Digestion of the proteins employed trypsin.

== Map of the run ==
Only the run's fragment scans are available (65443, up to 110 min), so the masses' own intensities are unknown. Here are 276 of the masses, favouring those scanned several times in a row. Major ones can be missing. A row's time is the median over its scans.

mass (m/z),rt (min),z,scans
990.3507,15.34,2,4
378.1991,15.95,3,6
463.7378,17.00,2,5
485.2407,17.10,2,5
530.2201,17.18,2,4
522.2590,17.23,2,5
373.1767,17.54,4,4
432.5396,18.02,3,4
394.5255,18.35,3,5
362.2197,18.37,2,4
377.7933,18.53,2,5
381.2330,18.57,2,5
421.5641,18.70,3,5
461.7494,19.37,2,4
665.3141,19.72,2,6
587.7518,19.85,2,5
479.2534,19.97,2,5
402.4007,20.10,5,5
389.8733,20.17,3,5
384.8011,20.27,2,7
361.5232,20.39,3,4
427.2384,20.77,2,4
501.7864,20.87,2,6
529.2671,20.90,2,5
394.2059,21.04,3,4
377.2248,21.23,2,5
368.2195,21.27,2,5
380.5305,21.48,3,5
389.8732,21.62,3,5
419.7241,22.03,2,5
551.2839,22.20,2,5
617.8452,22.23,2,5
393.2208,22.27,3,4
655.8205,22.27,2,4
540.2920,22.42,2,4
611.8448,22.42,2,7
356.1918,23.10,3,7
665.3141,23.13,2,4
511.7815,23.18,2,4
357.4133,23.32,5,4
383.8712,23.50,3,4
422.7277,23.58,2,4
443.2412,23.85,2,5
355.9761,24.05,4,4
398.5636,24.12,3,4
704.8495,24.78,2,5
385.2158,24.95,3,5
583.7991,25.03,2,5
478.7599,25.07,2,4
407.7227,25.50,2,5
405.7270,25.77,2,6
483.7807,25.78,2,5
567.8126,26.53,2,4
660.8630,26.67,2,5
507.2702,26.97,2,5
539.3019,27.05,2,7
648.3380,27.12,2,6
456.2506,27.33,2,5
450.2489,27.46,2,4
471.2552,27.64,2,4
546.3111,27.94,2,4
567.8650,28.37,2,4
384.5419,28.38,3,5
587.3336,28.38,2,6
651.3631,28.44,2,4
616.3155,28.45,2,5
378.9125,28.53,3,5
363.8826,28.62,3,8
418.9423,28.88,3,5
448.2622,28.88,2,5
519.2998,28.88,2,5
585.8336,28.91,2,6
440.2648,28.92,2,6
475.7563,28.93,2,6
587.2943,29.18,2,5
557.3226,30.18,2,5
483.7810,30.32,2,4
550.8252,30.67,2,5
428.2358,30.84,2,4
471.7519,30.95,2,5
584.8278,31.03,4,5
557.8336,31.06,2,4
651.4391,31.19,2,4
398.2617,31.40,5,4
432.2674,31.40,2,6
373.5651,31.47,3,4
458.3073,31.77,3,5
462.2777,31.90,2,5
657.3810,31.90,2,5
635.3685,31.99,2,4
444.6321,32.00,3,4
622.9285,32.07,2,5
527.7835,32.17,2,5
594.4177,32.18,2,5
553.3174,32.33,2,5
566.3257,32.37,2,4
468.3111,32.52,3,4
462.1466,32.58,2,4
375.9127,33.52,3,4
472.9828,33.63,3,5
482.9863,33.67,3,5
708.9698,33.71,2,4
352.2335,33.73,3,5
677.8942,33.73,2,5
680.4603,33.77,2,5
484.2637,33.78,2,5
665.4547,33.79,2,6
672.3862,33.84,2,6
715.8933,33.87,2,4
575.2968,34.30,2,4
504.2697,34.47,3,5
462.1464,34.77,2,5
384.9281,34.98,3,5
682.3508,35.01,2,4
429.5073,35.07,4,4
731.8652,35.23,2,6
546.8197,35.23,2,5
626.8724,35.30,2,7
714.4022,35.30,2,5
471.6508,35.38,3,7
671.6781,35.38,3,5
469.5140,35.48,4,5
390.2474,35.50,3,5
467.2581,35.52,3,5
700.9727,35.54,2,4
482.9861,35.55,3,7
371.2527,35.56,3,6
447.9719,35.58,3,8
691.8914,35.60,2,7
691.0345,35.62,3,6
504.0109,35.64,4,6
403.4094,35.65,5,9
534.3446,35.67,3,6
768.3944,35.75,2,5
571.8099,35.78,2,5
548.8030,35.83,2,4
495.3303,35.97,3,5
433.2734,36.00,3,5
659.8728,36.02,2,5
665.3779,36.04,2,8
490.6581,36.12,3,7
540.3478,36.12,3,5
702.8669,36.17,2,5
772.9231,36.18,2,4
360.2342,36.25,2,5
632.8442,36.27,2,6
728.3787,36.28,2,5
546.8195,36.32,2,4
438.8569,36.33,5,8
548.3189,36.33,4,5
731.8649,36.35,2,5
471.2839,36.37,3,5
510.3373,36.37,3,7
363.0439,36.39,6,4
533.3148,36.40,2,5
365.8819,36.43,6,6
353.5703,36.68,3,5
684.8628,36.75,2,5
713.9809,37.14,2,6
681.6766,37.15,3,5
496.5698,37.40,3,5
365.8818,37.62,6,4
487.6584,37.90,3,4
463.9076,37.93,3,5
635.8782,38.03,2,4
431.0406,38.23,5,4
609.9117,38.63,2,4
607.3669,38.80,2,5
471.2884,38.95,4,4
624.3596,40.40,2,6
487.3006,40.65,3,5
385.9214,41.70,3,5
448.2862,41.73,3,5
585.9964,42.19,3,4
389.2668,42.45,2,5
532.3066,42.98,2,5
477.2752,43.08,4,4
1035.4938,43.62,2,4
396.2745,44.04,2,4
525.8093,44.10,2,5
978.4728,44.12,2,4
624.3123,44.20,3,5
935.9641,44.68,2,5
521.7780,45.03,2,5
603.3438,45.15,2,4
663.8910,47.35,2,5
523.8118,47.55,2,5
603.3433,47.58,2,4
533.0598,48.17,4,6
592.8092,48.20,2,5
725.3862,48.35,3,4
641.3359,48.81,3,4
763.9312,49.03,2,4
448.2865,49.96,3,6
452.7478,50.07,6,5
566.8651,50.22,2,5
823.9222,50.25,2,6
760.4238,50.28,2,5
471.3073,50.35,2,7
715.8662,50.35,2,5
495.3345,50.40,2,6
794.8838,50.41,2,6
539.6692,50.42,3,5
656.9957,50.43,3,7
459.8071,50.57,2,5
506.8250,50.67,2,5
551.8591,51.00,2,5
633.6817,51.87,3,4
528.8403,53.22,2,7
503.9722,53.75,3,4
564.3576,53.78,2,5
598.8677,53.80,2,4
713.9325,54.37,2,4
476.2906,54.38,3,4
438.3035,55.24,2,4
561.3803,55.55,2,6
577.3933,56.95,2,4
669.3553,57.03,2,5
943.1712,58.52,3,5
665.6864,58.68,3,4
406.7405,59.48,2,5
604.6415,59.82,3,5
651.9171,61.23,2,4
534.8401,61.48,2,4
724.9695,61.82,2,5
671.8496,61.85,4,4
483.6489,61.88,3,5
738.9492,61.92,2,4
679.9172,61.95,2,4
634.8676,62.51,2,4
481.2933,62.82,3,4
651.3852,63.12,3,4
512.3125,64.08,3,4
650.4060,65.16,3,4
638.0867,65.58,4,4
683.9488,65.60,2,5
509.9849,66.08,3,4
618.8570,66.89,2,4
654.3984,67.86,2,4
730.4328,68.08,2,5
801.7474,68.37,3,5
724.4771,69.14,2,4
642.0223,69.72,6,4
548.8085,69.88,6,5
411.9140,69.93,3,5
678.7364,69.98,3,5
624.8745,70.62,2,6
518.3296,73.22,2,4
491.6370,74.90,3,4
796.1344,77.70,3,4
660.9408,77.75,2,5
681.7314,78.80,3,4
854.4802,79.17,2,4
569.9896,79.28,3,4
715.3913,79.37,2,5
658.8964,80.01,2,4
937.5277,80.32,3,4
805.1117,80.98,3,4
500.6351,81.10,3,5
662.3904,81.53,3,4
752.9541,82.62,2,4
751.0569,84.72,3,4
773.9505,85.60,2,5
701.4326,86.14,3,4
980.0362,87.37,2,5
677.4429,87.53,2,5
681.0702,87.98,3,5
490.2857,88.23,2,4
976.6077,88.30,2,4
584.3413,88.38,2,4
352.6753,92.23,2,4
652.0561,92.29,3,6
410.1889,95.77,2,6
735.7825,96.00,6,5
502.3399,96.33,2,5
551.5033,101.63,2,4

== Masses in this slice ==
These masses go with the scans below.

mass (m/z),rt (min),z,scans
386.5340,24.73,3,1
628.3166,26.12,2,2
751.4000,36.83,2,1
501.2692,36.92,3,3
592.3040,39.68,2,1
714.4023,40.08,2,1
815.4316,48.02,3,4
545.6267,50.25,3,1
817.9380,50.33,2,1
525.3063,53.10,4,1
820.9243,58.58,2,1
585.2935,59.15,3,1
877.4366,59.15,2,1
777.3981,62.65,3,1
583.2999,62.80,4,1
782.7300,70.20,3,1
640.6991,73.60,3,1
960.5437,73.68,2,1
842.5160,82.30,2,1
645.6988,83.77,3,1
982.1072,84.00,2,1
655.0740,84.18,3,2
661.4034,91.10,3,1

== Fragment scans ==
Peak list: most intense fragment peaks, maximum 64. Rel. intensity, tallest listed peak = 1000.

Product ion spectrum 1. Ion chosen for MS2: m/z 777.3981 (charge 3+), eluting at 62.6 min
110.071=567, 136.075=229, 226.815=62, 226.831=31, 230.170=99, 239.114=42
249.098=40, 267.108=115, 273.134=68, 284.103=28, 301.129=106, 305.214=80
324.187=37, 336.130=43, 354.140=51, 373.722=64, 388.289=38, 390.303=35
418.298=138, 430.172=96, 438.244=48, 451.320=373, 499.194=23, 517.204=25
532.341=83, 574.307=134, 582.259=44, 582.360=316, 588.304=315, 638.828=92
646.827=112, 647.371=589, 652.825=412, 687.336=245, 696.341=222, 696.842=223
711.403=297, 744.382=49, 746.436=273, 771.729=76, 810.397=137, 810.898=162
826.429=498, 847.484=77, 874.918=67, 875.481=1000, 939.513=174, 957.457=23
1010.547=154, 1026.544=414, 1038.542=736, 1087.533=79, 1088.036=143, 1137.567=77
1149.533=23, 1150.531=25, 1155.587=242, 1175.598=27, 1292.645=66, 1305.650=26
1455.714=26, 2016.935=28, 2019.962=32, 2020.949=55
Ion assignments: 451.320 -> y1+ +K[+304.2071]; 582.360 -> y2+ +M; 711.403 -> y3+ +E; 826.429 -> y4+ +D; 939.513 -> y5+ +I; 1026.544 -> y6+ +S; 1155.587 -> y7+ +E; 1292.645 -> y8+ +H; 646.827 -> y8++; 1455.714 -> y9+ +Y; 418.298 -> b1+ +[+304.2071]-L; 532.341 -> b2+ +N; 647.371 -> b3+ +D; 746.436 -> b4+ +V; 875.481 -> b5+ +E; 1038.542 -> b6+ +Y; 1175.598 -> b7+ +H; 588.304 -> b7++; 652.825 -> b8++ +E; 696.341 -> b9++ +S; 810.397 -> b11++ +ID; 874.918 -> b12++ +E; 1137.567 -> y7-H2O+; 687.336 -> b9-H2O++; 390.303 -> a1+; 847.484 -> a5+; 1010.547 -> a6+; 771.729 -> precursor-NH3+++; 239.114 -> int. HE-CO; 249.098 -> int. HE-H2O; 267.108 -> int. HE; 273.134 -> int. YH-CO; 301.129 -> int. YH; 336.130 -> int. HES-H2O; 354.140 -> int. HES; 430.172 -> int. EYH; 517.204 -> int. YHES; 110.071 -> H immonium; 136.075 -> Y immonium; 305.214 -> whole tag; 696.842 -> b9++ M+1; 810.898 -> b11++ M+1
Candidates:
  [+304.2071]-LNDVEYHESIDEMK[+304.2071]	0.99

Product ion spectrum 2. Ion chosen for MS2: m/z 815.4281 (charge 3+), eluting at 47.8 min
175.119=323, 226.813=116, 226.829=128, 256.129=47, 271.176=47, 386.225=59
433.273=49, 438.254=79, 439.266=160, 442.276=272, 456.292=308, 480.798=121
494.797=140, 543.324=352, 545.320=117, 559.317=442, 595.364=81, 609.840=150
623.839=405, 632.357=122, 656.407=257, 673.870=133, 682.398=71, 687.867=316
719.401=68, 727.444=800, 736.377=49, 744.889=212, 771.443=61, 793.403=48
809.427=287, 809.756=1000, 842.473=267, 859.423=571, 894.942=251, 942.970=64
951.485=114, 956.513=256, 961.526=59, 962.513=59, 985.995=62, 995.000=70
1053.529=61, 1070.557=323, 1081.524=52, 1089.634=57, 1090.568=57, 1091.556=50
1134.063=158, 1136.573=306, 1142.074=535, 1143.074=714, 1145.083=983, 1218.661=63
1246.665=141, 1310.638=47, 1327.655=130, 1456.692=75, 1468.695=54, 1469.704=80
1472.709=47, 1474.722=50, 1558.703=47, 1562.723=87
Ion assignments: 175.119 -> y1+ +R; 456.292 -> y4+ +PAI; 543.324 -> y5+ +S; 656.407 -> y6+ +L; 727.444 -> y7+ +A; 842.473 -> y8+ +D; 956.513 -> y9+ +N; 1070.557 -> y10+ +N; 1327.655 -> y12+ +EQ; 1456.692 -> y13+ +E; 438.254 -> b5++; 494.797 -> b6++ +L; 559.317 -> b7++ +E; 1246.665 -> b8+ +E; 623.839 -> b8++; 687.867 -> b9++ +Q; 744.889 -> b10++ +N; 859.423 -> b12++ +ND; 894.942 -> b13++ +A; 951.485 -> b14++ +L; 995.000 -> b15++ +S; 271.176 -> y2-NH3+; 439.266 -> y4-NH3+; 1053.529 -> y10-NH3+; 1310.638 -> y12-NH3+; 771.443 -> b4-NH3+; 386.225 -> b4-NH3++; 736.377 -> b10-NH3++; 793.403 -> b11-NH3++; 942.970 -> b14-NH3++; 985.995 -> b15-H2O++; 809.427 -> precursor-H2O+++; 809.756 -> precursor-NH3+++; 256.129 -> int. SPA
Candidates:
  [+304.2071]-RQQASLEEQNNDALSPAIR	0.99

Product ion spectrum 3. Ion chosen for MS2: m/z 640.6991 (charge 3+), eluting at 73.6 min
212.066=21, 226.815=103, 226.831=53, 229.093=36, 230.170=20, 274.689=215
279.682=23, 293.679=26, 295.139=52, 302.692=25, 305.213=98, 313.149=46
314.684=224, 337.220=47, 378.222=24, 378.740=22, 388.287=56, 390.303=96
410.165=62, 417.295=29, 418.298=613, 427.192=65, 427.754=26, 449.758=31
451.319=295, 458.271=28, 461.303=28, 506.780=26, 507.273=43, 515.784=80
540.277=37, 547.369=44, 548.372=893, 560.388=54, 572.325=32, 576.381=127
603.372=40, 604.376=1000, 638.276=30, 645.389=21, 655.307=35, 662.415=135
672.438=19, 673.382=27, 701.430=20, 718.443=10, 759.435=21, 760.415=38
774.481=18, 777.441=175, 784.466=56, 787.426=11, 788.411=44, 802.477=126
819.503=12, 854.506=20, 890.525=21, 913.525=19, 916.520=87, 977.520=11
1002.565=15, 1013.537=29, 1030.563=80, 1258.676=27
Ion assignments: 451.319 -> y1+ +K[+304.2071]; 548.372 -> y2+ +P; 274.689 -> y2++; 662.415 -> y3+ +N; 777.441 -> y4+ +D; 890.525 -> y5+ +L; 418.298 -> b1+ +[+304.2071]-L; 604.376 -> b2+ +W; 701.430 -> b3+ +P; 802.477 -> b4+ +T; 916.520 -> b5+ +N; 1030.563 -> b6+ +N; 1258.676 -> b8+ +LD; 645.389 -> y3-NH3+; 759.435 -> y4-H2O+; 760.415 -> y4-NH3+; 784.466 -> b4-H2O+; 1013.537 -> b6-NH3+; 390.303 -> a1+; 576.381 -> a2+; 774.481 -> a4+; 1002.565 -> a6+; 229.093 -> int. NN; 295.139 -> int. PTN-H2O; 313.149 -> int. PTN; 427.192 -> int. PTNN; 540.277 -> int. PTNNL; 655.307 -> int. PTNNLD; 305.213 -> whole tag
Candidates:
  [+304.2071]-LWPTNNLDNPK[+304.2071]	0.99

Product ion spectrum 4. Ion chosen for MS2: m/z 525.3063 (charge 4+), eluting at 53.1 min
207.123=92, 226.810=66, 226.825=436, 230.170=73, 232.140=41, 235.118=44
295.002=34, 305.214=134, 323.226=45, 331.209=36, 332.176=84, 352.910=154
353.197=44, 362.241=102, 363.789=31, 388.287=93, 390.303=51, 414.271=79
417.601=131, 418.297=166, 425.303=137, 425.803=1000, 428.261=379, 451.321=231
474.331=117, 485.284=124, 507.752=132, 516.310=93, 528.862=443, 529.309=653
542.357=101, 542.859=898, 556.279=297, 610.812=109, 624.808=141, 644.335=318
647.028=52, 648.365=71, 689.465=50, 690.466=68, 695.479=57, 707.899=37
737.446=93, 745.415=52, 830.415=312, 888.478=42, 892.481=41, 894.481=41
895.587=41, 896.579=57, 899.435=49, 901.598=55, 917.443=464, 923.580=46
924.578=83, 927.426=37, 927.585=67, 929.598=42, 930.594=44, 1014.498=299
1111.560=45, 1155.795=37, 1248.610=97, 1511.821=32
Ion assignments: 232.140 -> y2+ +GR; 331.209 -> y3+ +V; 428.261 -> y4+ +P; 529.309 -> y5+ +T; 644.335 -> y6+ +D; 830.415 -> y7+ +W; 917.443 -> y8+ +S; 1014.498 -> y9+ +P; 507.752 -> y9++; 1248.610 -> y11+ +PH; 624.808 -> y11++; 418.297 -> b1+ +[+304.2071]-I; 425.803 -> b2++ +K[+304.2071]; 474.331 -> b3++ +P; 542.859 -> b4++ +H; 362.241 -> b4+++; 899.435 -> y8-H2O+; 390.303 -> a1+; 207.123 -> int. PH-CO; 235.118 -> int. PH; 305.214 -> whole tag
Candidates:
  [+304.2071]-IK[+304.2071]PHPSWDTPVGR	0.99

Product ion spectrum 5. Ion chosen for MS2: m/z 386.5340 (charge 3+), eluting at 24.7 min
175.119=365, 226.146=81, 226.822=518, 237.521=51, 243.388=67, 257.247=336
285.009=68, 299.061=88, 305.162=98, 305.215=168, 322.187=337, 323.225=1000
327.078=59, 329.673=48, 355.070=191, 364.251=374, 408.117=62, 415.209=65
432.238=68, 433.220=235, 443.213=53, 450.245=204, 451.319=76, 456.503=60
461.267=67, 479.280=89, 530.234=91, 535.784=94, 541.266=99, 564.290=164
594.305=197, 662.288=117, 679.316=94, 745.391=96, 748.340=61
Ion assignments: 175.119 -> y1+ +R; 322.187 -> y2+ +F; 450.245 -> y3+ +Q; 564.290 -> y4+ +N; 679.316 -> y5+ +D; 479.280 -> b2+ +[+304.2071]-SS; 594.305 -> b3+ +D; 305.162 -> y2-NH3+; 432.238 -> y3-H2O+; 433.220 -> y3-NH3+; 662.288 -> y5-NH3+; 748.340 -> y6-H2O+; 461.267 -> b2-H2O+; 364.251 -> a1+; 305.215 -> whole tag
Candidates:
  [+304.2071]-SSDNQFR	0.99

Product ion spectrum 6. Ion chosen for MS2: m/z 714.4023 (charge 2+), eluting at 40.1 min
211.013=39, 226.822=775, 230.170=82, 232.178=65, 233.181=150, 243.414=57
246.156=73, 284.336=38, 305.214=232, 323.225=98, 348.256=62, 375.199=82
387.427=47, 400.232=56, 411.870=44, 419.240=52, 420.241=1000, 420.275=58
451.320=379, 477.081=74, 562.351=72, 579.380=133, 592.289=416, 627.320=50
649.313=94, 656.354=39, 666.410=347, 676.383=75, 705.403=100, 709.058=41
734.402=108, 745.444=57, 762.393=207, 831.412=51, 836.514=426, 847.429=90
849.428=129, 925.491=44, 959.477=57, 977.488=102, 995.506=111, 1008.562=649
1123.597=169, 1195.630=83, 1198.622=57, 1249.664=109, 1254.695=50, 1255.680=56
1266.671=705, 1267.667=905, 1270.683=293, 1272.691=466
Ion assignments: 451.320 -> y1+ +K[+304.2071]; 579.380 -> y2+ +Q; 666.410 -> y3+ +S; 836.514 -> y5+ +GI; 1008.562 -> y7+ +GD; 420.241 -> b1+ +[+304.2071]-N[+0.9840]; 592.289 -> b3+ +GD; 649.313 -> b4+ +G; 762.393 -> b5+ +I; 849.428 -> b6+ +S; 977.488 -> b7+ +Q; 562.351 -> y2-NH3+; 831.412 -> b6-H2O+; 959.477 -> b7-H2O+; 734.402 -> a5+; 705.403 -> precursor-H2O++; 305.214 -> whole tag
Candidates:
  [+304.2071]-N[+0.9840]GDGISQK[+304.2071]	0.85
  [+304.2071]-N[+0.9840]GDGLSQK[+304.2071]	0.15

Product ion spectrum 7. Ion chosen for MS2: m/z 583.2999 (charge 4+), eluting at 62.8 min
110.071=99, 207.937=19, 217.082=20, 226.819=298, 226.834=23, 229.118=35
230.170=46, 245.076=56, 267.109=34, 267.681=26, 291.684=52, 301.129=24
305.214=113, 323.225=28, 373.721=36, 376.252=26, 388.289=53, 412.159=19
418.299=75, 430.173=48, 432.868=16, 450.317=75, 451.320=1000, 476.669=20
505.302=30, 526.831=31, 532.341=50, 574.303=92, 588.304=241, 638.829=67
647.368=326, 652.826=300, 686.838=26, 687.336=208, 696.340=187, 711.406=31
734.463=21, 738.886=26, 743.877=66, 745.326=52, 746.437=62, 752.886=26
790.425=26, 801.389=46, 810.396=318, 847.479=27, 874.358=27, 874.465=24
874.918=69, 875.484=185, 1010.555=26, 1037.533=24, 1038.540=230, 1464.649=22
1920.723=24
Same neutral mass as scan 1, in a different charge state and at about the same time. The peaks in common include that scan's b6+, b7++, b8++, b9++, b11++, b12++, y1+ and y3+.
Ion assignments: 451.320 -> y1+ +K[+304.2071]; 291.684 -> y2++ +M; 711.406 -> y3+ +E; 418.299 -> b1+ +[+304.2071]-L; 532.341 -> b2+ +N; 647.368 -> b3+ +D; 746.437 -> b4+ +V; 875.484 -> b5+ +E; 1038.540 -> b6+ +Y; 588.304 -> b7++ +H; 652.826 -> b8++ +E; 696.340 -> b9++ +S; 752.886 -> b10++ +I; 810.396 -> b11++ +D; 874.918 -> b12++ +E; 687.336 -> b9-H2O++; 743.877 -> b10-H2O++; 801.389 -> b11-H2O++; 847.479 -> a5+; 217.082 -> int. ES; 229.118 -> int. VE; 245.076 -> int. DE; 267.109 -> int. HE; 301.129 -> int. YH; 412.159 -> int. EYH-H2O; 430.173 -> int. EYH; 110.071 -> H immonium; 305.214 -> whole tag
Candidates:
  [+304.2071]-LNDVEYHESIDEMK[+304.2071]	0.99

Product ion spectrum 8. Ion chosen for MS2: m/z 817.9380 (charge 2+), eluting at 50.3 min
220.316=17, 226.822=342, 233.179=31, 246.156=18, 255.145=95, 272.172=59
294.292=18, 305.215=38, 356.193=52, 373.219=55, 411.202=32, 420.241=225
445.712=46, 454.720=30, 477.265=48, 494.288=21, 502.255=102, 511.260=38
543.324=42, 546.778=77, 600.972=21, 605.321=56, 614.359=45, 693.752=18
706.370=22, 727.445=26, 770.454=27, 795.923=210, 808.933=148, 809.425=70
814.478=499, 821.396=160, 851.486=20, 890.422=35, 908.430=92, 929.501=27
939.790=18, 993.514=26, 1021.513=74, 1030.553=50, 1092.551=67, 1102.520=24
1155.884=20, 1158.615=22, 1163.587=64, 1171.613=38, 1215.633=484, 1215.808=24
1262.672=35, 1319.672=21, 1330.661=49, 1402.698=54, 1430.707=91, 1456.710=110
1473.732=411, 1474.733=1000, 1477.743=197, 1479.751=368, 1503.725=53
Ion assignments: 272.172 -> y2+ +PR; 373.219 -> y3+ +T; 543.324 -> y5+ +AV; 614.359 -> y6+ +A; 727.445 -> y7+ +L; 814.478 -> y8+ +S; 929.501 -> y9+ +D; 1030.553 -> y10+ +T; 1158.615 -> y11+ +Q; 1215.633 -> y12+ +G; 420.241 -> b1+ +[+304.2071]-D; 477.265 -> b2+ +G; 605.321 -> b3+ +Q; 706.370 -> b4+ +T; 821.396 -> b5+ +D; 908.430 -> b6+ +S; 1021.513 -> b7+ +L; 1092.551 -> b8+ +A; 1163.587 -> b9+ +A; 255.145 -> y2-NH3+; 356.193 -> y3-NH3+; 890.422 -> b6-H2O+; 993.514 -> a7+; 808.933 -> precursor-H2O++; 809.425 -> precursor-NH3++; 305.215 -> whole tag
Candidates:
  [+304.2071]-DGQTDSLAAVTPR	0.99

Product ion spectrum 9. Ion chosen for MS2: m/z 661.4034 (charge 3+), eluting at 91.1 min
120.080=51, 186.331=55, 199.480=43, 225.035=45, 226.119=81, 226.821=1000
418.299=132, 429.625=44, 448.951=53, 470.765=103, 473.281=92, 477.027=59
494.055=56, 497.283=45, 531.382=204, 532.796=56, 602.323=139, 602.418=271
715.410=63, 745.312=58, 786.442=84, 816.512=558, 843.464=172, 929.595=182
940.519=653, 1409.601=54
Ion assignments: 473.281 -> y4+; 602.323 -> y5+ +E; 715.410 -> y6+ +I; 786.442 -> y7+ +A; 843.464 -> y8+ +G; 940.519 -> y9+ +P; 470.765 -> y9++; 418.299 -> b1+ +[+304.2071]-L; 531.382 -> b2+ +I; 602.418 -> b3+ +A; 816.512 -> b5+ +VD; 929.595 -> b6+ +L; 226.119 -> int. PGA
Candidates:
  [+304.2071]-LIAVDLLPGAIEVAQR	0.99

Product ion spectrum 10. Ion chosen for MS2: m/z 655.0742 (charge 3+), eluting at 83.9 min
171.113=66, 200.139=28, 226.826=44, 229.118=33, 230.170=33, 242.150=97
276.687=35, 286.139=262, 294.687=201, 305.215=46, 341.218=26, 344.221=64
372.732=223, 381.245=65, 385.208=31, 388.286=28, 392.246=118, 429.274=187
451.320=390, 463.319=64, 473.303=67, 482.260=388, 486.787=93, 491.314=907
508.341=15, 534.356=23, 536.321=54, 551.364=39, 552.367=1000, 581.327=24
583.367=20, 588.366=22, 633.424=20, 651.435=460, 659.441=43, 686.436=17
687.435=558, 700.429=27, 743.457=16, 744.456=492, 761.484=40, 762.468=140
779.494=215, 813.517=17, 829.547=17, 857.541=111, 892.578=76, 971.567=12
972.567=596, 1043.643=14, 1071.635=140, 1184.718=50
Ion assignments: 451.320 -> y1+ +K[+304.2071]; 552.367 -> y2+ +T; 276.687 -> y2++; 651.435 -> y3+ +V; 779.494 -> y4+ +Q; 892.578 -> y5+ +L; 392.246 -> b1+ +[+304.2071]-S; 491.314 -> b2+ +V; 588.366 -> b3+ +P; 687.435 -> b4+ +V; 744.456 -> b5+ +G; 857.541 -> b6+ +L; 972.567 -> b7+ +D; 1071.635 -> b8+ +V; 1184.718 -> b9+ +L; 534.356 -> y2-H2O+; 633.424 -> y3-H2O+; 761.484 -> y4-H2O+; 762.468 -> y4-NH3+; 381.245 -> y4-H2O++; 473.303 -> b2-H2O+; 463.319 -> a2+; 659.441 -> a4+; 829.547 -> a6+; 1043.643 -> a8+; 171.113 -> int. GL; 229.118 -> int. LD; 242.150 -> int. LQ; 286.139 -> int. GLD; 341.218 -> int. VLQ; 385.208 -> int. VGLD; 482.260 -> int. PVGLD; 581.327 -> int. PVGLDV; 305.215 -> whole tag
Candidates:
  [+304.2071]-SVPVGLDVLQVTK[+304.2071]	0.99

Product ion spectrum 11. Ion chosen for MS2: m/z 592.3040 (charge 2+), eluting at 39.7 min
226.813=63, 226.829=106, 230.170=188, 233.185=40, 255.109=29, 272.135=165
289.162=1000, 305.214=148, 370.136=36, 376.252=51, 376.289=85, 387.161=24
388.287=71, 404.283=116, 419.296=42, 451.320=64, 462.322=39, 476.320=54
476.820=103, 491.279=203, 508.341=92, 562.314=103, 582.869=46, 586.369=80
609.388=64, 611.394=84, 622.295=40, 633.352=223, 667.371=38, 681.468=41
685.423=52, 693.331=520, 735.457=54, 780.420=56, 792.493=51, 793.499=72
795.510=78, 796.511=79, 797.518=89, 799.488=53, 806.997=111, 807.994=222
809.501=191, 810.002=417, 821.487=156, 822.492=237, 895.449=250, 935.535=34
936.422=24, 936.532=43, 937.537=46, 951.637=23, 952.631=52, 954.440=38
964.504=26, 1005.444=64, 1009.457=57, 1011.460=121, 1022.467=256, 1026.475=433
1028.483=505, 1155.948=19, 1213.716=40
Ion assignments: 289.162 -> y2+ +NR; 622.295 -> y5+ +AFD; 693.331 -> y6+ +A; 376.252 -> b1+ +[+304.2071]-A; 491.279 -> b2+ +D; 562.314 -> b3+ +A; 633.352 -> b4+ +A; 780.420 -> b5+ +F; 895.449 -> b6+ +D; 272.135 -> y2-NH3+; 387.161 -> y3-NH3+; 305.214 -> whole tag
Candidates:
  [+304.2071]-ADAAFDNR	0.99

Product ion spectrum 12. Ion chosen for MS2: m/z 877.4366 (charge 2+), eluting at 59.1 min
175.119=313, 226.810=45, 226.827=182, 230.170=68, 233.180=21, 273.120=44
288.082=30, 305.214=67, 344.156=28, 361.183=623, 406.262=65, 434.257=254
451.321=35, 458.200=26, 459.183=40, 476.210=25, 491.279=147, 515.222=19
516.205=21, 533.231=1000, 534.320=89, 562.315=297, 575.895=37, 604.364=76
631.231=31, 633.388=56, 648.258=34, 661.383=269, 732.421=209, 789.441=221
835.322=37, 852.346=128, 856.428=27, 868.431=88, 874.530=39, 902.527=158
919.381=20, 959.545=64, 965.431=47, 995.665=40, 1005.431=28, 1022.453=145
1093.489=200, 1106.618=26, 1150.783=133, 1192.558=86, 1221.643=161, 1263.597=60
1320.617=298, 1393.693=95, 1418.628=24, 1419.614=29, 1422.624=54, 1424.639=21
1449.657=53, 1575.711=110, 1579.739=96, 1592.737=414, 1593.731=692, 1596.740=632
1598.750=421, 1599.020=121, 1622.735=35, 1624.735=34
Ion assignments: 175.119 -> y1+ +R; 361.183 -> y3+ +AD; 476.210 -> y4+ +D; 533.231 -> y5+ +G; 648.258 -> y6+ +D; 852.346 -> y8+ +GF; 965.431 -> y9+ +I; 1022.453 -> y10+ +G; 1093.489 -> y11+ +A; 1192.558 -> y12+ +V; 1263.597 -> y13+ +A; 1320.617 -> y14+ +G; 434.257 -> b1+ +[+304.2071]-E; 491.279 -> b2+ +G; 562.315 -> b3+ +A; 661.383 -> b4+ +V; 732.421 -> b5+ +A; 789.441 -> b6+ +G; 902.527 -> b7+ +I; 959.545 -> b8+ +G; 1106.618 -> b9+ +F; 1221.643 -> b10+ +D; 1393.693 -> b12+ +GD; 273.120 -> y2-NH3+; 344.156 -> y3-NH3+; 458.200 -> y4-H2O+; 459.183 -> y4-NH3+; 515.222 -> y5-H2O+; 516.205 -> y5-NH3+; 631.231 -> y6-NH3+; 835.322 -> y8-NH3+; 1005.431 -> y10-NH3+; 406.262 -> a1+; 534.320 -> a3+; 633.388 -> a4+; 874.530 -> a7+; 868.431 -> precursor-H2O++; 288.082 -> int. DGD; 305.214 -> whole tag
Candidates:
  [+304.2071]-EGAVAGIGFDGDADR	0.99

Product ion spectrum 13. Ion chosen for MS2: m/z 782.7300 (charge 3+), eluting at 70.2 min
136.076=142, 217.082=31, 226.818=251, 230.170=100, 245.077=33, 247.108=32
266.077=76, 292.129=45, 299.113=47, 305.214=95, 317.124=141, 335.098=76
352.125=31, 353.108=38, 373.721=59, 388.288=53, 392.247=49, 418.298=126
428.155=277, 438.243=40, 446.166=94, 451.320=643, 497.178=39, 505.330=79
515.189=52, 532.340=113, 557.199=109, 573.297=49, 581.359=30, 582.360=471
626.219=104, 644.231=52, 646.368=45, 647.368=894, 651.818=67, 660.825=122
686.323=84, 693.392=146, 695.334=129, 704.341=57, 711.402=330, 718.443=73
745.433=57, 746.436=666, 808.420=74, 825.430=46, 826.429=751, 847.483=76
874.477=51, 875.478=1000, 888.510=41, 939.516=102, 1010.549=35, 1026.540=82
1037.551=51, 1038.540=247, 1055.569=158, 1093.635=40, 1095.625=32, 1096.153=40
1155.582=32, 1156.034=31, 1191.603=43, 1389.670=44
Relative to scan 1, the neutral mass is about 16.00 Da heavier. The peaks in common include scan 1's b6+, y1+, y2+, y3+, y4+, y5+, y6+ and y7+. Moved by the same mass, divided by the ion's charge: scan 1's b7+ to 1191.603, b8++ to 660.825, b9++ to 704.341.
Ion assignments: 451.320 -> y1+ +K[+304.2071]; 582.360 -> y2+ +M; 711.402 -> y3+ +E; 826.429 -> y4+ +D; 939.516 -> y5+ +I; 1026.540 -> y6+ +S; 1155.582 -> y7+ +E; 418.298 -> b1+ +[+304.2071]-L; 532.340 -> b2+ +N; 647.368 -> b3+ +D; 746.436 -> b4+ +V; 875.478 -> b5+ +E; 1038.540 -> b6+ +Y; 1191.603 -> b7+ +H[+15.9949]; 660.825 -> b8++ +E; 704.341 -> b9++ +S; 693.392 -> y3-H2O+; 808.420 -> y4-H2O+; 651.818 -> b8-H2O++; 1389.670 -> b9-H2O+; 695.334 -> b9-H2O++; 718.443 -> a4+; 847.483 -> a5+; 1010.549 -> a6+; 217.082 -> int. ES; 245.077 -> int. DE; 317.124 -> int. YH[+15.9949]; 428.155 -> int. EYH[+15.9949]-H2O; 446.166 -> int. EYH[+15.9949]; 136.076 -> Y immonium; 305.214 -> whole tag
Candidates:
  [+304.2071]-LNDVEYH[+15.9949]ESIDEMK[+304.2071]	0.99

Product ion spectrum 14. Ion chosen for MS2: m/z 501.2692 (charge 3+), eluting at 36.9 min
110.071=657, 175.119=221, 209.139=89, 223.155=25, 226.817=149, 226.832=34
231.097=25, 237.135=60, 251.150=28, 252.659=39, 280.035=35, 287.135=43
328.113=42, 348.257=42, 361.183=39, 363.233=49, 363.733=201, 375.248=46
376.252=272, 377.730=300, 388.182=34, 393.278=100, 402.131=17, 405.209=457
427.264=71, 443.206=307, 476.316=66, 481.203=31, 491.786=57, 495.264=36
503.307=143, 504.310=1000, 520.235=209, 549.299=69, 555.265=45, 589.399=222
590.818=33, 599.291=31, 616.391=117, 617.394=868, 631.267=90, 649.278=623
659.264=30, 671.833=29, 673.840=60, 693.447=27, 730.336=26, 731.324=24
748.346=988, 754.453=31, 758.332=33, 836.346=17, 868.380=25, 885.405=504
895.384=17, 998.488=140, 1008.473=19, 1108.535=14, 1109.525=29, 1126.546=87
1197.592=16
Ion assignments: 175.119 -> y1+ +R; 405.209 -> y3+ +TE; 520.235 -> y4+ +D; 649.278 -> y5+ +E; 748.346 -> y6+ +V; 885.405 -> y7+ +H; 443.206 -> y7++; 998.488 -> y8+ +I; 1126.546 -> y9+ +Q; 376.252 -> b1+ +[+304.2071]-A; 504.310 -> b2+ +Q; 617.394 -> b3+ +I; 754.453 -> b4+ +H; 377.730 -> b4++; 427.264 -> b5++ +V; 491.786 -> b6++ +E; 549.299 -> b7++ +D; 287.135 -> y2-NH3+; 388.182 -> y3-NH3+; 631.267 -> y5-H2O+; 730.336 -> y6-H2O+; 731.324 -> y6-NH3+; 868.380 -> y7-NH3+; 1108.535 -> y9-H2O+; 1109.525 -> y9-NH3+; 555.265 -> y9-NH3++; 590.818 -> b8-H2O++; 348.257 -> a1+; 476.316 -> a2+; 589.399 -> a3+; 495.264 -> precursor-H2O+++; 209.139 -> int. HV-CO; 223.155 -> int. IH-CO; 231.097 -> int. TE; 237.135 -> int. HV; 251.150 -> int. IH; 481.203 -> int. HVED; 110.071 -> H immonium
Candidates:
  [+304.2071]-AQIHVEDTER	0.99

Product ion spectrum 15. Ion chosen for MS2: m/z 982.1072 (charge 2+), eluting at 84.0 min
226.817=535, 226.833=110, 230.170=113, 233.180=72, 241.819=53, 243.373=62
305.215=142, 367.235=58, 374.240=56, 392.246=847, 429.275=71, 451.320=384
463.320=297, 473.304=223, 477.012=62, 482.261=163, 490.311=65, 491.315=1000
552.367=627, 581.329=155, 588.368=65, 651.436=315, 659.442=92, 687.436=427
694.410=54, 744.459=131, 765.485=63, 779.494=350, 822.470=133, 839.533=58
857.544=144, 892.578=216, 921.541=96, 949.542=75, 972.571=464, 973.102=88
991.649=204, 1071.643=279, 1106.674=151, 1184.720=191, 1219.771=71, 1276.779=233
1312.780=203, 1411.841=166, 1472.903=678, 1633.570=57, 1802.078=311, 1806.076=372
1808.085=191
The same neutral mass as scan 10, in a different charge state and at about the same time. Shared peaks include that scan's b7+, b8+, b9+, y1+, y2+, y3+, y4+ and y5+.
Ion assignments: 451.320 -> y1+ +K[+304.2071]; 552.367 -> y2+ +T; 651.436 -> y3+ +V; 779.494 -> y4+ +Q; 892.578 -> y5+ +L; 991.649 -> y6+ +V; 1106.674 -> y7+ +D; 1276.779 -> y9+ +GL; 1472.903 -> y11+ +PV; 392.246 -> b1+ +[+304.2071]-S; 491.315 -> b2+ +V; 588.368 -> b3+ +P; 687.436 -> b4+ +V; 744.459 -> b5+ +G; 857.544 -> b6+ +L; 972.571 -> b7+ +D; 1071.643 -> b8+ +V; 1184.720 -> b9+ +L; 1312.780 -> b10+ +Q; 1411.841 -> b11+ +V; 473.304 -> b2-H2O+; 839.533 -> b6-H2O+; 463.320 -> a2+; 659.442 -> a4+; 973.102 -> precursor-H2O++; 367.235 -> int. PVGL; 482.261 -> int. PVGLD; 581.329 -> int. PVGLDV; 305.215 -> whole tag
Candidates:
  [+304.2071]-SVPVGLDVLQVTK[+304.2071]	0.99

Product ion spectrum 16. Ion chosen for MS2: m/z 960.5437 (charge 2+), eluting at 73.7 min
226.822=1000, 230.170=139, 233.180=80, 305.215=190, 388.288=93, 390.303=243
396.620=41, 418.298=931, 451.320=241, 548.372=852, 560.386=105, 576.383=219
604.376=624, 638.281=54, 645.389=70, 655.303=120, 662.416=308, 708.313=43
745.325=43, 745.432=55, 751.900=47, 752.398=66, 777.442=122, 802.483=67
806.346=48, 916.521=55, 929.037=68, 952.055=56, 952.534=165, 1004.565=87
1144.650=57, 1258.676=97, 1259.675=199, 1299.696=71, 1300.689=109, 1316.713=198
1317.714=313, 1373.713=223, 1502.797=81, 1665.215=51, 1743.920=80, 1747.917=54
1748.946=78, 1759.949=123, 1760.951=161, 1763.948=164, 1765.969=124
Same neutral mass as scan 3, at another charge and at about the same time. Recurring here: scan 3's b2+, b4+, b5+, b8+, y1+, y2+, y3+ and y4+.
Ion assignments: 451.320 -> y1+ +K[+304.2071]; 548.372 -> y2+ +P; 662.416 -> y3+ +N; 777.442 -> y4+ +D; 1004.565 -> y6+ +NL; 1316.713 -> y9+ +PTN; 1502.797 -> y10+ +W; 751.900 -> y10++; 418.298 -> b1+ +[+304.2071]-L; 604.376 -> b2+ +W; 802.483 -> b4+ +PT; 916.521 -> b5+ +N; 1258.676 -> b8+ +NLD; 645.389 -> y3-NH3+; 1299.696 -> y9-NH3+; 390.303 -> a1+; 576.383 -> a2+; 655.303 -> int. PTNNLD; 305.215 -> whole tag; 752.398 -> y10++ M+1; 1300.689 -> y9-NH3+ M+1; 1317.714 -> y9+ M+1
Candidates:
  [+304.2071]-LWPTNNLDNPK[+304.2071]	0.99

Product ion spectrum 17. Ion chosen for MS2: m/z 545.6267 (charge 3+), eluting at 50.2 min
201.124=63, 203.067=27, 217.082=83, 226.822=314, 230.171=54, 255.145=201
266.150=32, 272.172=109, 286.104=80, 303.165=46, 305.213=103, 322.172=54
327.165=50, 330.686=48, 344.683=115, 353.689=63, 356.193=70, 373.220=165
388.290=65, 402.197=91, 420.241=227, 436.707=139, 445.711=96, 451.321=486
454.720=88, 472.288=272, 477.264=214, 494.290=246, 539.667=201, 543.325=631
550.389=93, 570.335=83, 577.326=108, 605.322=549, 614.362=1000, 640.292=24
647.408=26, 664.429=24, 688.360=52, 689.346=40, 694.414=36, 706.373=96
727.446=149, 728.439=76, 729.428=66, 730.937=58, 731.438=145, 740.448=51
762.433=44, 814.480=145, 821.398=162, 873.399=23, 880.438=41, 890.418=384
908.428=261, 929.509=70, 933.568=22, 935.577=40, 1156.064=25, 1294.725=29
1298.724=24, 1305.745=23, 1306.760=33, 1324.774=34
Same neutral mass as scan 8, at another charge and at about the same time. Shared peaks include that scan's b6+, y2+, y3+, y5+, y6+, y7+, y8+ and y9+.
Ion assignments: 272.172 -> y2+ +PR; 373.220 -> y3+ +T; 472.288 -> y4+ +V; 543.325 -> y5+ +A; 614.362 -> y6+ +A; 727.446 -> y7+ +L; 814.480 -> y8+ +S; 929.509 -> y9+ +D; 420.241 -> b1+ +[+304.2071]-D; 477.264 -> b2+ +G; 605.322 -> b3+ +Q; 706.373 -> b4+ +T; 821.398 -> b5+ +D; 908.428 -> b6+ +S; 255.145 -> y2-NH3+; 356.193 -> y3-NH3+; 688.360 -> b4-H2O+; 689.346 -> b4-NH3+; 890.418 -> b6-H2O+; 577.326 -> a3+; 880.438 -> a6+; 201.124 -> int. SL; 203.067 -> int. DS; 217.082 -> int. TD; 305.213 -> whole tag
Candidates:
  [+304.2071]-DGQTDSLAAVTPR	0.99

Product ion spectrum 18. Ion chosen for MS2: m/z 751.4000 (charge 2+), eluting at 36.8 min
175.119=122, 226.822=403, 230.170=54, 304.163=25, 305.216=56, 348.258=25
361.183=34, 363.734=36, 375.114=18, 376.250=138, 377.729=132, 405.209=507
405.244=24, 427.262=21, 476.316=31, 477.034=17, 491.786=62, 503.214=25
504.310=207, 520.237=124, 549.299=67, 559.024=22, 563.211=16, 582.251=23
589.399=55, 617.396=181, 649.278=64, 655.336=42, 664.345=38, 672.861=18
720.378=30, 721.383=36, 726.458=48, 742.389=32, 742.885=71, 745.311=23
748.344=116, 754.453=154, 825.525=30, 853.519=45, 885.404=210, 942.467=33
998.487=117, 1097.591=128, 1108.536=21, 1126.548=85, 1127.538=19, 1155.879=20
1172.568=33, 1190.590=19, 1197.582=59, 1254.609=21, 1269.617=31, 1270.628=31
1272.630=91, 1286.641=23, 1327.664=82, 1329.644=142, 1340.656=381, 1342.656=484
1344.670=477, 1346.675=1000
Same neutral mass as scan 14, in a different charge state and at about the same time. Recurring here: scan 14's y1+, y3+, y4+, y5+, y6+, y7+, y8+ and y9+.
Ion assignments: 175.119 -> y1+ +R; 304.163 -> y2+ +E; 405.209 -> y3+ +T; 520.237 -> y4+ +D; 649.278 -> y5+ +E; 748.344 -> y6+ +V; 885.404 -> y7+ +H; 998.487 -> y8+ +I; 1126.548 -> y9+ +Q; 376.250 -> b1+ +[+304.2071]-A; 504.310 -> b2+ +Q; 617.396 -> b3+ +I; 754.453 -> b4+ +H; 853.519 -> b5+ +V; 427.262 -> b5++; 491.786 -> b6++ +E; 1097.591 -> b7+ +D; 549.299 -> b7++; 664.345 -> b9++ +TE; 503.214 -> y4-NH3+; 1108.536 -> y9-H2O+; 655.336 -> b9-H2O++; 348.258 -> a1+; 476.316 -> a2+; 589.399 -> a3+; 726.458 -> a4+; 825.525 -> a5+; 742.389 -> precursor-H2O++; 742.885 -> precursor-NH3++; 305.216 -> whole tag
Candidates:
  [+304.2071]-AQIHVEDTER	0.99

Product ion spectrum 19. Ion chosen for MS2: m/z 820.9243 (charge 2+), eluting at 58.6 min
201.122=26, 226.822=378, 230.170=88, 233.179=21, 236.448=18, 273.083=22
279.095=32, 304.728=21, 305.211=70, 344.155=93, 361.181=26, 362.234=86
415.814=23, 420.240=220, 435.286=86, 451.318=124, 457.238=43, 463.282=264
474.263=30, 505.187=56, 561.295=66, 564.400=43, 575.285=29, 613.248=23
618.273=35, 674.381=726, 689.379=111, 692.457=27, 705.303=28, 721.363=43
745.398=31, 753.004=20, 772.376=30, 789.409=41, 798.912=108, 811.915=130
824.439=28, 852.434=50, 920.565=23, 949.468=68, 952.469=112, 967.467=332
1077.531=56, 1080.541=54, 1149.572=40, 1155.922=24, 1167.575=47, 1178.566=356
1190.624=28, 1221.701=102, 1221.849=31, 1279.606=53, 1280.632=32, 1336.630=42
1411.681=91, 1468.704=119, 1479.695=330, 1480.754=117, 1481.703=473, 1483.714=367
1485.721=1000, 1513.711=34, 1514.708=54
Ion assignments: 361.181 -> y3+ +GER; 474.263 -> y4+ +L; 561.295 -> y5+ +S; 674.381 -> y6+ +I; 789.409 -> y7+ +N[+0.9840]; 952.469 -> y8+ +Y; 1178.566 -> y10+ +PE; 1279.606 -> y11+ +T; 362.234 -> b1+ +[+304.2071]-G; 463.282 -> b2+ +T; 689.379 -> b4+ +PE; 852.434 -> b5+ +Y; 967.467 -> b6+ +N[+0.9840]; 1080.541 -> b7+ +I; 1167.575 -> b8+ +S; 344.155 -> y3-NH3+; 457.238 -> y4-NH3+; 772.376 -> y7-NH3+; 949.468 -> b6-H2O+; 1149.572 -> b8-H2O+; 435.286 -> a2+; 824.439 -> a5+; 811.915 -> precursor-H2O++; 505.187 -> int. PEYN[+0.9840]; 618.273 -> int. PEYN[+0.9840]I; 705.303 -> int. PEYN[+0.9840]IS; 305.211 -> whole tag
Candidates:
  [+304.2071]-GTPEYN[+0.9840]ISLGER	0.99

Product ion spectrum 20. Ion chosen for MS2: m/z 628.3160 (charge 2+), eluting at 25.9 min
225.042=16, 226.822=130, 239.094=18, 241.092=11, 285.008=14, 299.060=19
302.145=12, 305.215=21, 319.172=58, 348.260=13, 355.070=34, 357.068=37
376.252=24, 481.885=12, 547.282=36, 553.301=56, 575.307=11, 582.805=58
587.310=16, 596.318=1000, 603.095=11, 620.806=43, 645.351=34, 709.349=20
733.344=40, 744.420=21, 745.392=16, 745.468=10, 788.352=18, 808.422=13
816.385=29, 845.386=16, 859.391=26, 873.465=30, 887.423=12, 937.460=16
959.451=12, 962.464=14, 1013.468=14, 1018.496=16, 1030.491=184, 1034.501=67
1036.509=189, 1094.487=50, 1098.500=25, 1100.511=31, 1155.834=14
Ion assignments: 319.172 -> y3+ +GSR; 547.282 -> y5+ +VE; 733.344 -> y7+ +GE; 376.252 -> b1+ +[+304.2071]-A; 709.349 -> b4+ +M[+15.9949]GE; 808.422 -> b5+ +V; 937.460 -> b6+ +E; 302.145 -> y3-NH3+; 816.385 -> y8-CH4SO+; 645.351 -> b4-CH4SO+; 744.420 -> b5-CH4SO+; 873.465 -> b6-CH4SO+; 348.260 -> a1+; 596.318 -> precursor-CH4SO++; 305.215 -> whole tag
Candidates:
  [+304.2071]-AM[+15.9949]GEVEGSR	0.90

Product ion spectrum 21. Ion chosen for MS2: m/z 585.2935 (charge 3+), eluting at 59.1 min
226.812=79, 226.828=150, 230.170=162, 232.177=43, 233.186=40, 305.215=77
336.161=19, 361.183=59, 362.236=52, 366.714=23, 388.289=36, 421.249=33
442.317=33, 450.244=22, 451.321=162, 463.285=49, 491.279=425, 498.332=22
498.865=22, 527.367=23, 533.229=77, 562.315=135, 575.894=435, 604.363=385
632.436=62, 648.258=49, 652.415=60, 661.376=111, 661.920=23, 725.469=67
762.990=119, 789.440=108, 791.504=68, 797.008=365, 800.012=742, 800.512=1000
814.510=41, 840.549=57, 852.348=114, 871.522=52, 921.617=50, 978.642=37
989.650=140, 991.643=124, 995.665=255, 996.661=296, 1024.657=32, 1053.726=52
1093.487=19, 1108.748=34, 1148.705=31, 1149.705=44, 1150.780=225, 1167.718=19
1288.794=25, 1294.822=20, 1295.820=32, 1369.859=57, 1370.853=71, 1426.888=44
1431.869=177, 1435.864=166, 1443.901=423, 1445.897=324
Same neutral mass as scan 12, at another charge and at about the same time. Shared peaks include scan 12's b3+, b4+, b6+, y3+, y5+, y6+, y8+ and y11+.
Ion assignments: 361.183 -> y3+ +ADR; 533.229 -> y5+ +GD; 648.258 -> y6+ +D; 852.348 -> y8+ +GF; 1093.487 -> y11+ +AGI; 491.279 -> b2+ +[+304.2071]-EG; 562.315 -> b3+ +A; 661.376 -> b4+ +V; 789.440 -> b6+ +AG; 463.285 -> a2+; 305.215 -> whole tag
Candidates:
  [+304.2071]-EGAVAGIGFDGDADR	0.90
Apparently also in the isolation window: [+304.2071]-GEIPGLK[+304.2071]K[+304.2071]/3 at m/z 585.38, with 451.321 -> y1+; 604.363 -> b3+; 871.522 -> b6+; 1053.726 -> y4+; 1150.780 -> y5+

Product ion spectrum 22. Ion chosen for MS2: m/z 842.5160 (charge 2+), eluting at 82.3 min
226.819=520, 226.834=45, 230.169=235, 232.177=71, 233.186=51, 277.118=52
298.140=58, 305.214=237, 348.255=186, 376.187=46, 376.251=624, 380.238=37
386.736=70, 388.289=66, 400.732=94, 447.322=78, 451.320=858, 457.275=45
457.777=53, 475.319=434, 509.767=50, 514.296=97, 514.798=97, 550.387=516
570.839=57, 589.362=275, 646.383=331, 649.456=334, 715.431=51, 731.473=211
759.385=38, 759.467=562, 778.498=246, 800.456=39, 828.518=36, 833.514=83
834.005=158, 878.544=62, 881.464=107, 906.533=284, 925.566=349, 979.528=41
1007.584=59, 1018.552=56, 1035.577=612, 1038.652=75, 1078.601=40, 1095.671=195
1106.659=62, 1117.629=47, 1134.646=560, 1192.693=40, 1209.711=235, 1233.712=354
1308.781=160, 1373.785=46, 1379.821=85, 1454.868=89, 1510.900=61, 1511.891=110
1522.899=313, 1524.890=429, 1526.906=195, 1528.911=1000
Ion assignments: 451.320 -> y1+ +K[+304.2071]; 550.387 -> y2+ +V; 649.456 -> y3+ +V; 778.498 -> y4+ +E; 925.566 -> y5+ +F; 1038.652 -> y6+ +L; 1095.671 -> y7+ +G; 1209.711 -> y8+ +N; 1308.781 -> y9+ +V; 376.251 -> b1+ +[+304.2071]-A; 475.319 -> b2+ +V; 589.362 -> b3+ +N; 646.383 -> b4+ +G; 759.467 -> b5+ +L; 906.533 -> b6+ +F; 1035.577 -> b7+ +E; 1134.646 -> b8+ +V; 1233.712 -> b9+ +V; 1192.693 -> y8-NH3+; 1018.552 -> b7-NH3+; 1117.629 -> b8-NH3+; 348.255 -> a1+; 447.322 -> a2+; 731.473 -> a5+; 878.544 -> a6+; 1007.584 -> a7+; 833.514 -> precursor-H2O++; 834.005 -> precursor-NH3++; 277.118 -> int. FE; 376.187 -> int. FEV; 305.214 -> whole tag
Candidates:
  [+304.2071]-AVNGLFEVVK[+304.2071]	0.99

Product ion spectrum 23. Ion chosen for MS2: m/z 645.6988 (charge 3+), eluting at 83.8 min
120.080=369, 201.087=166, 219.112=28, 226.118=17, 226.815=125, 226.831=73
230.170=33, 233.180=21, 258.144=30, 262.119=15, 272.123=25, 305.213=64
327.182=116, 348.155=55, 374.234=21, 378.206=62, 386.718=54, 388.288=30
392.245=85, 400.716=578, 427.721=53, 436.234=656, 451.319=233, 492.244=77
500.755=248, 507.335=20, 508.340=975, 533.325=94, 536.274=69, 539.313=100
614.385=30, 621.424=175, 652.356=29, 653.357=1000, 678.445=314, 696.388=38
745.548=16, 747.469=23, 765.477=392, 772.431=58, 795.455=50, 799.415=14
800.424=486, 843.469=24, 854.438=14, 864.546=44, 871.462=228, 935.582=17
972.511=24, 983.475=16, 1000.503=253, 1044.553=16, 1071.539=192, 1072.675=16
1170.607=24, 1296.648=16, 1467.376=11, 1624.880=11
Ion assignments: 451.319 -> y1+ +K[+304.2071]; 508.340 -> y2+ +G; 621.424 -> y3+ +I; 678.445 -> y4+ +G; 765.477 -> y5+ +S; 864.546 -> y6+ +V; 935.582 -> y7+ +A; 772.431 -> y12++; 392.245 -> b1+ +[+304.2071]-S; 539.313 -> b2+ +F; 653.357 -> b3+ +N; 800.424 -> b4+ +F; 871.462 -> b5+ +A; 1000.503 -> b6+ +E; 1071.539 -> b7+ +A; 1170.607 -> b8+ +V; 747.469 -> y5-H2O+; 374.234 -> y5-H2O++; 854.438 -> b5-NH3+; 983.475 -> b6-NH3+; 1296.648 -> b10-H2O+; 843.469 -> a5+; 972.511 -> a6+; 201.087 -> int. AE; 219.112 -> int. FA; 258.144 -> int. AVS; 262.119 -> int. FN; 272.123 -> int. AEA; 348.155 -> int. FAE; 120.080 -> F immonium; 305.213 -> whole tag
Candidates:
  [+304.2071]-SFNFAEAVSGIGK[+304.2071]	0.99

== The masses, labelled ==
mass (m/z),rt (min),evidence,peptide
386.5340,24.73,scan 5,[+304.2071]-SSDNQFR
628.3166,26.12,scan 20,[+304.2071]-AM[+15.9949]GEVEGSR
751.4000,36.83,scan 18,[+304.2071]-AQIHVEDTER
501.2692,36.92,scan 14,[+304.2071]-AQIHVEDTER
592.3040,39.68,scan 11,[+304.2071]-ADAAFDNR
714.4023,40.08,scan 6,[+304.2071]-N[+0.9840]GDGISQK[+304.2071]
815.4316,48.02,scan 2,[+304.2071]-RQQASLEEQNNDALSPAIR
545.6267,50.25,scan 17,[+304.2071]-DGQTDSLAAVTPR
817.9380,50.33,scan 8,[+304.2071]-DGQTDSLAAVTPR
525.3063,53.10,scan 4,[+304.2071]-IK[+304.2071]PHPSWDTPVGR
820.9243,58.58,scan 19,[+304.2071]-GTPEYN[+0.9840]ISLGER
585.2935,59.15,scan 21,[+304.2071]-EGAVAGIGFDGDADR
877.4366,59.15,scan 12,[+304.2071]-EGAVAGIGFDGDADR
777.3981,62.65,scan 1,[+304.2071]-LNDVEYHESIDEMK[+304.2071]
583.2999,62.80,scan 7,[+304.2071]-LNDVEYHESIDEMK[+304.2071]
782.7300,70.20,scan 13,[+304.2071]-LNDVEYH[+15.9949]ESIDEMK[+304.2071]
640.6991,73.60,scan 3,[+304.2071]-LWPTNNLDNPK[+304.2071]
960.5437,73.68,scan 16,[+304.2071]-LWPTNNLDNPK[+304.2071]
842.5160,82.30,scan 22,[+304.2071]-AVNGLFEVVK[+304.2071]
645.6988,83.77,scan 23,[+304.2071]-SFNFAEAVSGIGK[+304.2071]
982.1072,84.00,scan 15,[+304.2071]-SVPVGLDVLQVTK[+304.2071]
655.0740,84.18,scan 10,[+304.2071]-SVPVGLDVLQVTK[+304.2071]
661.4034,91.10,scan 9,[+304.2071]-LIAVDLLPGAIEVAQR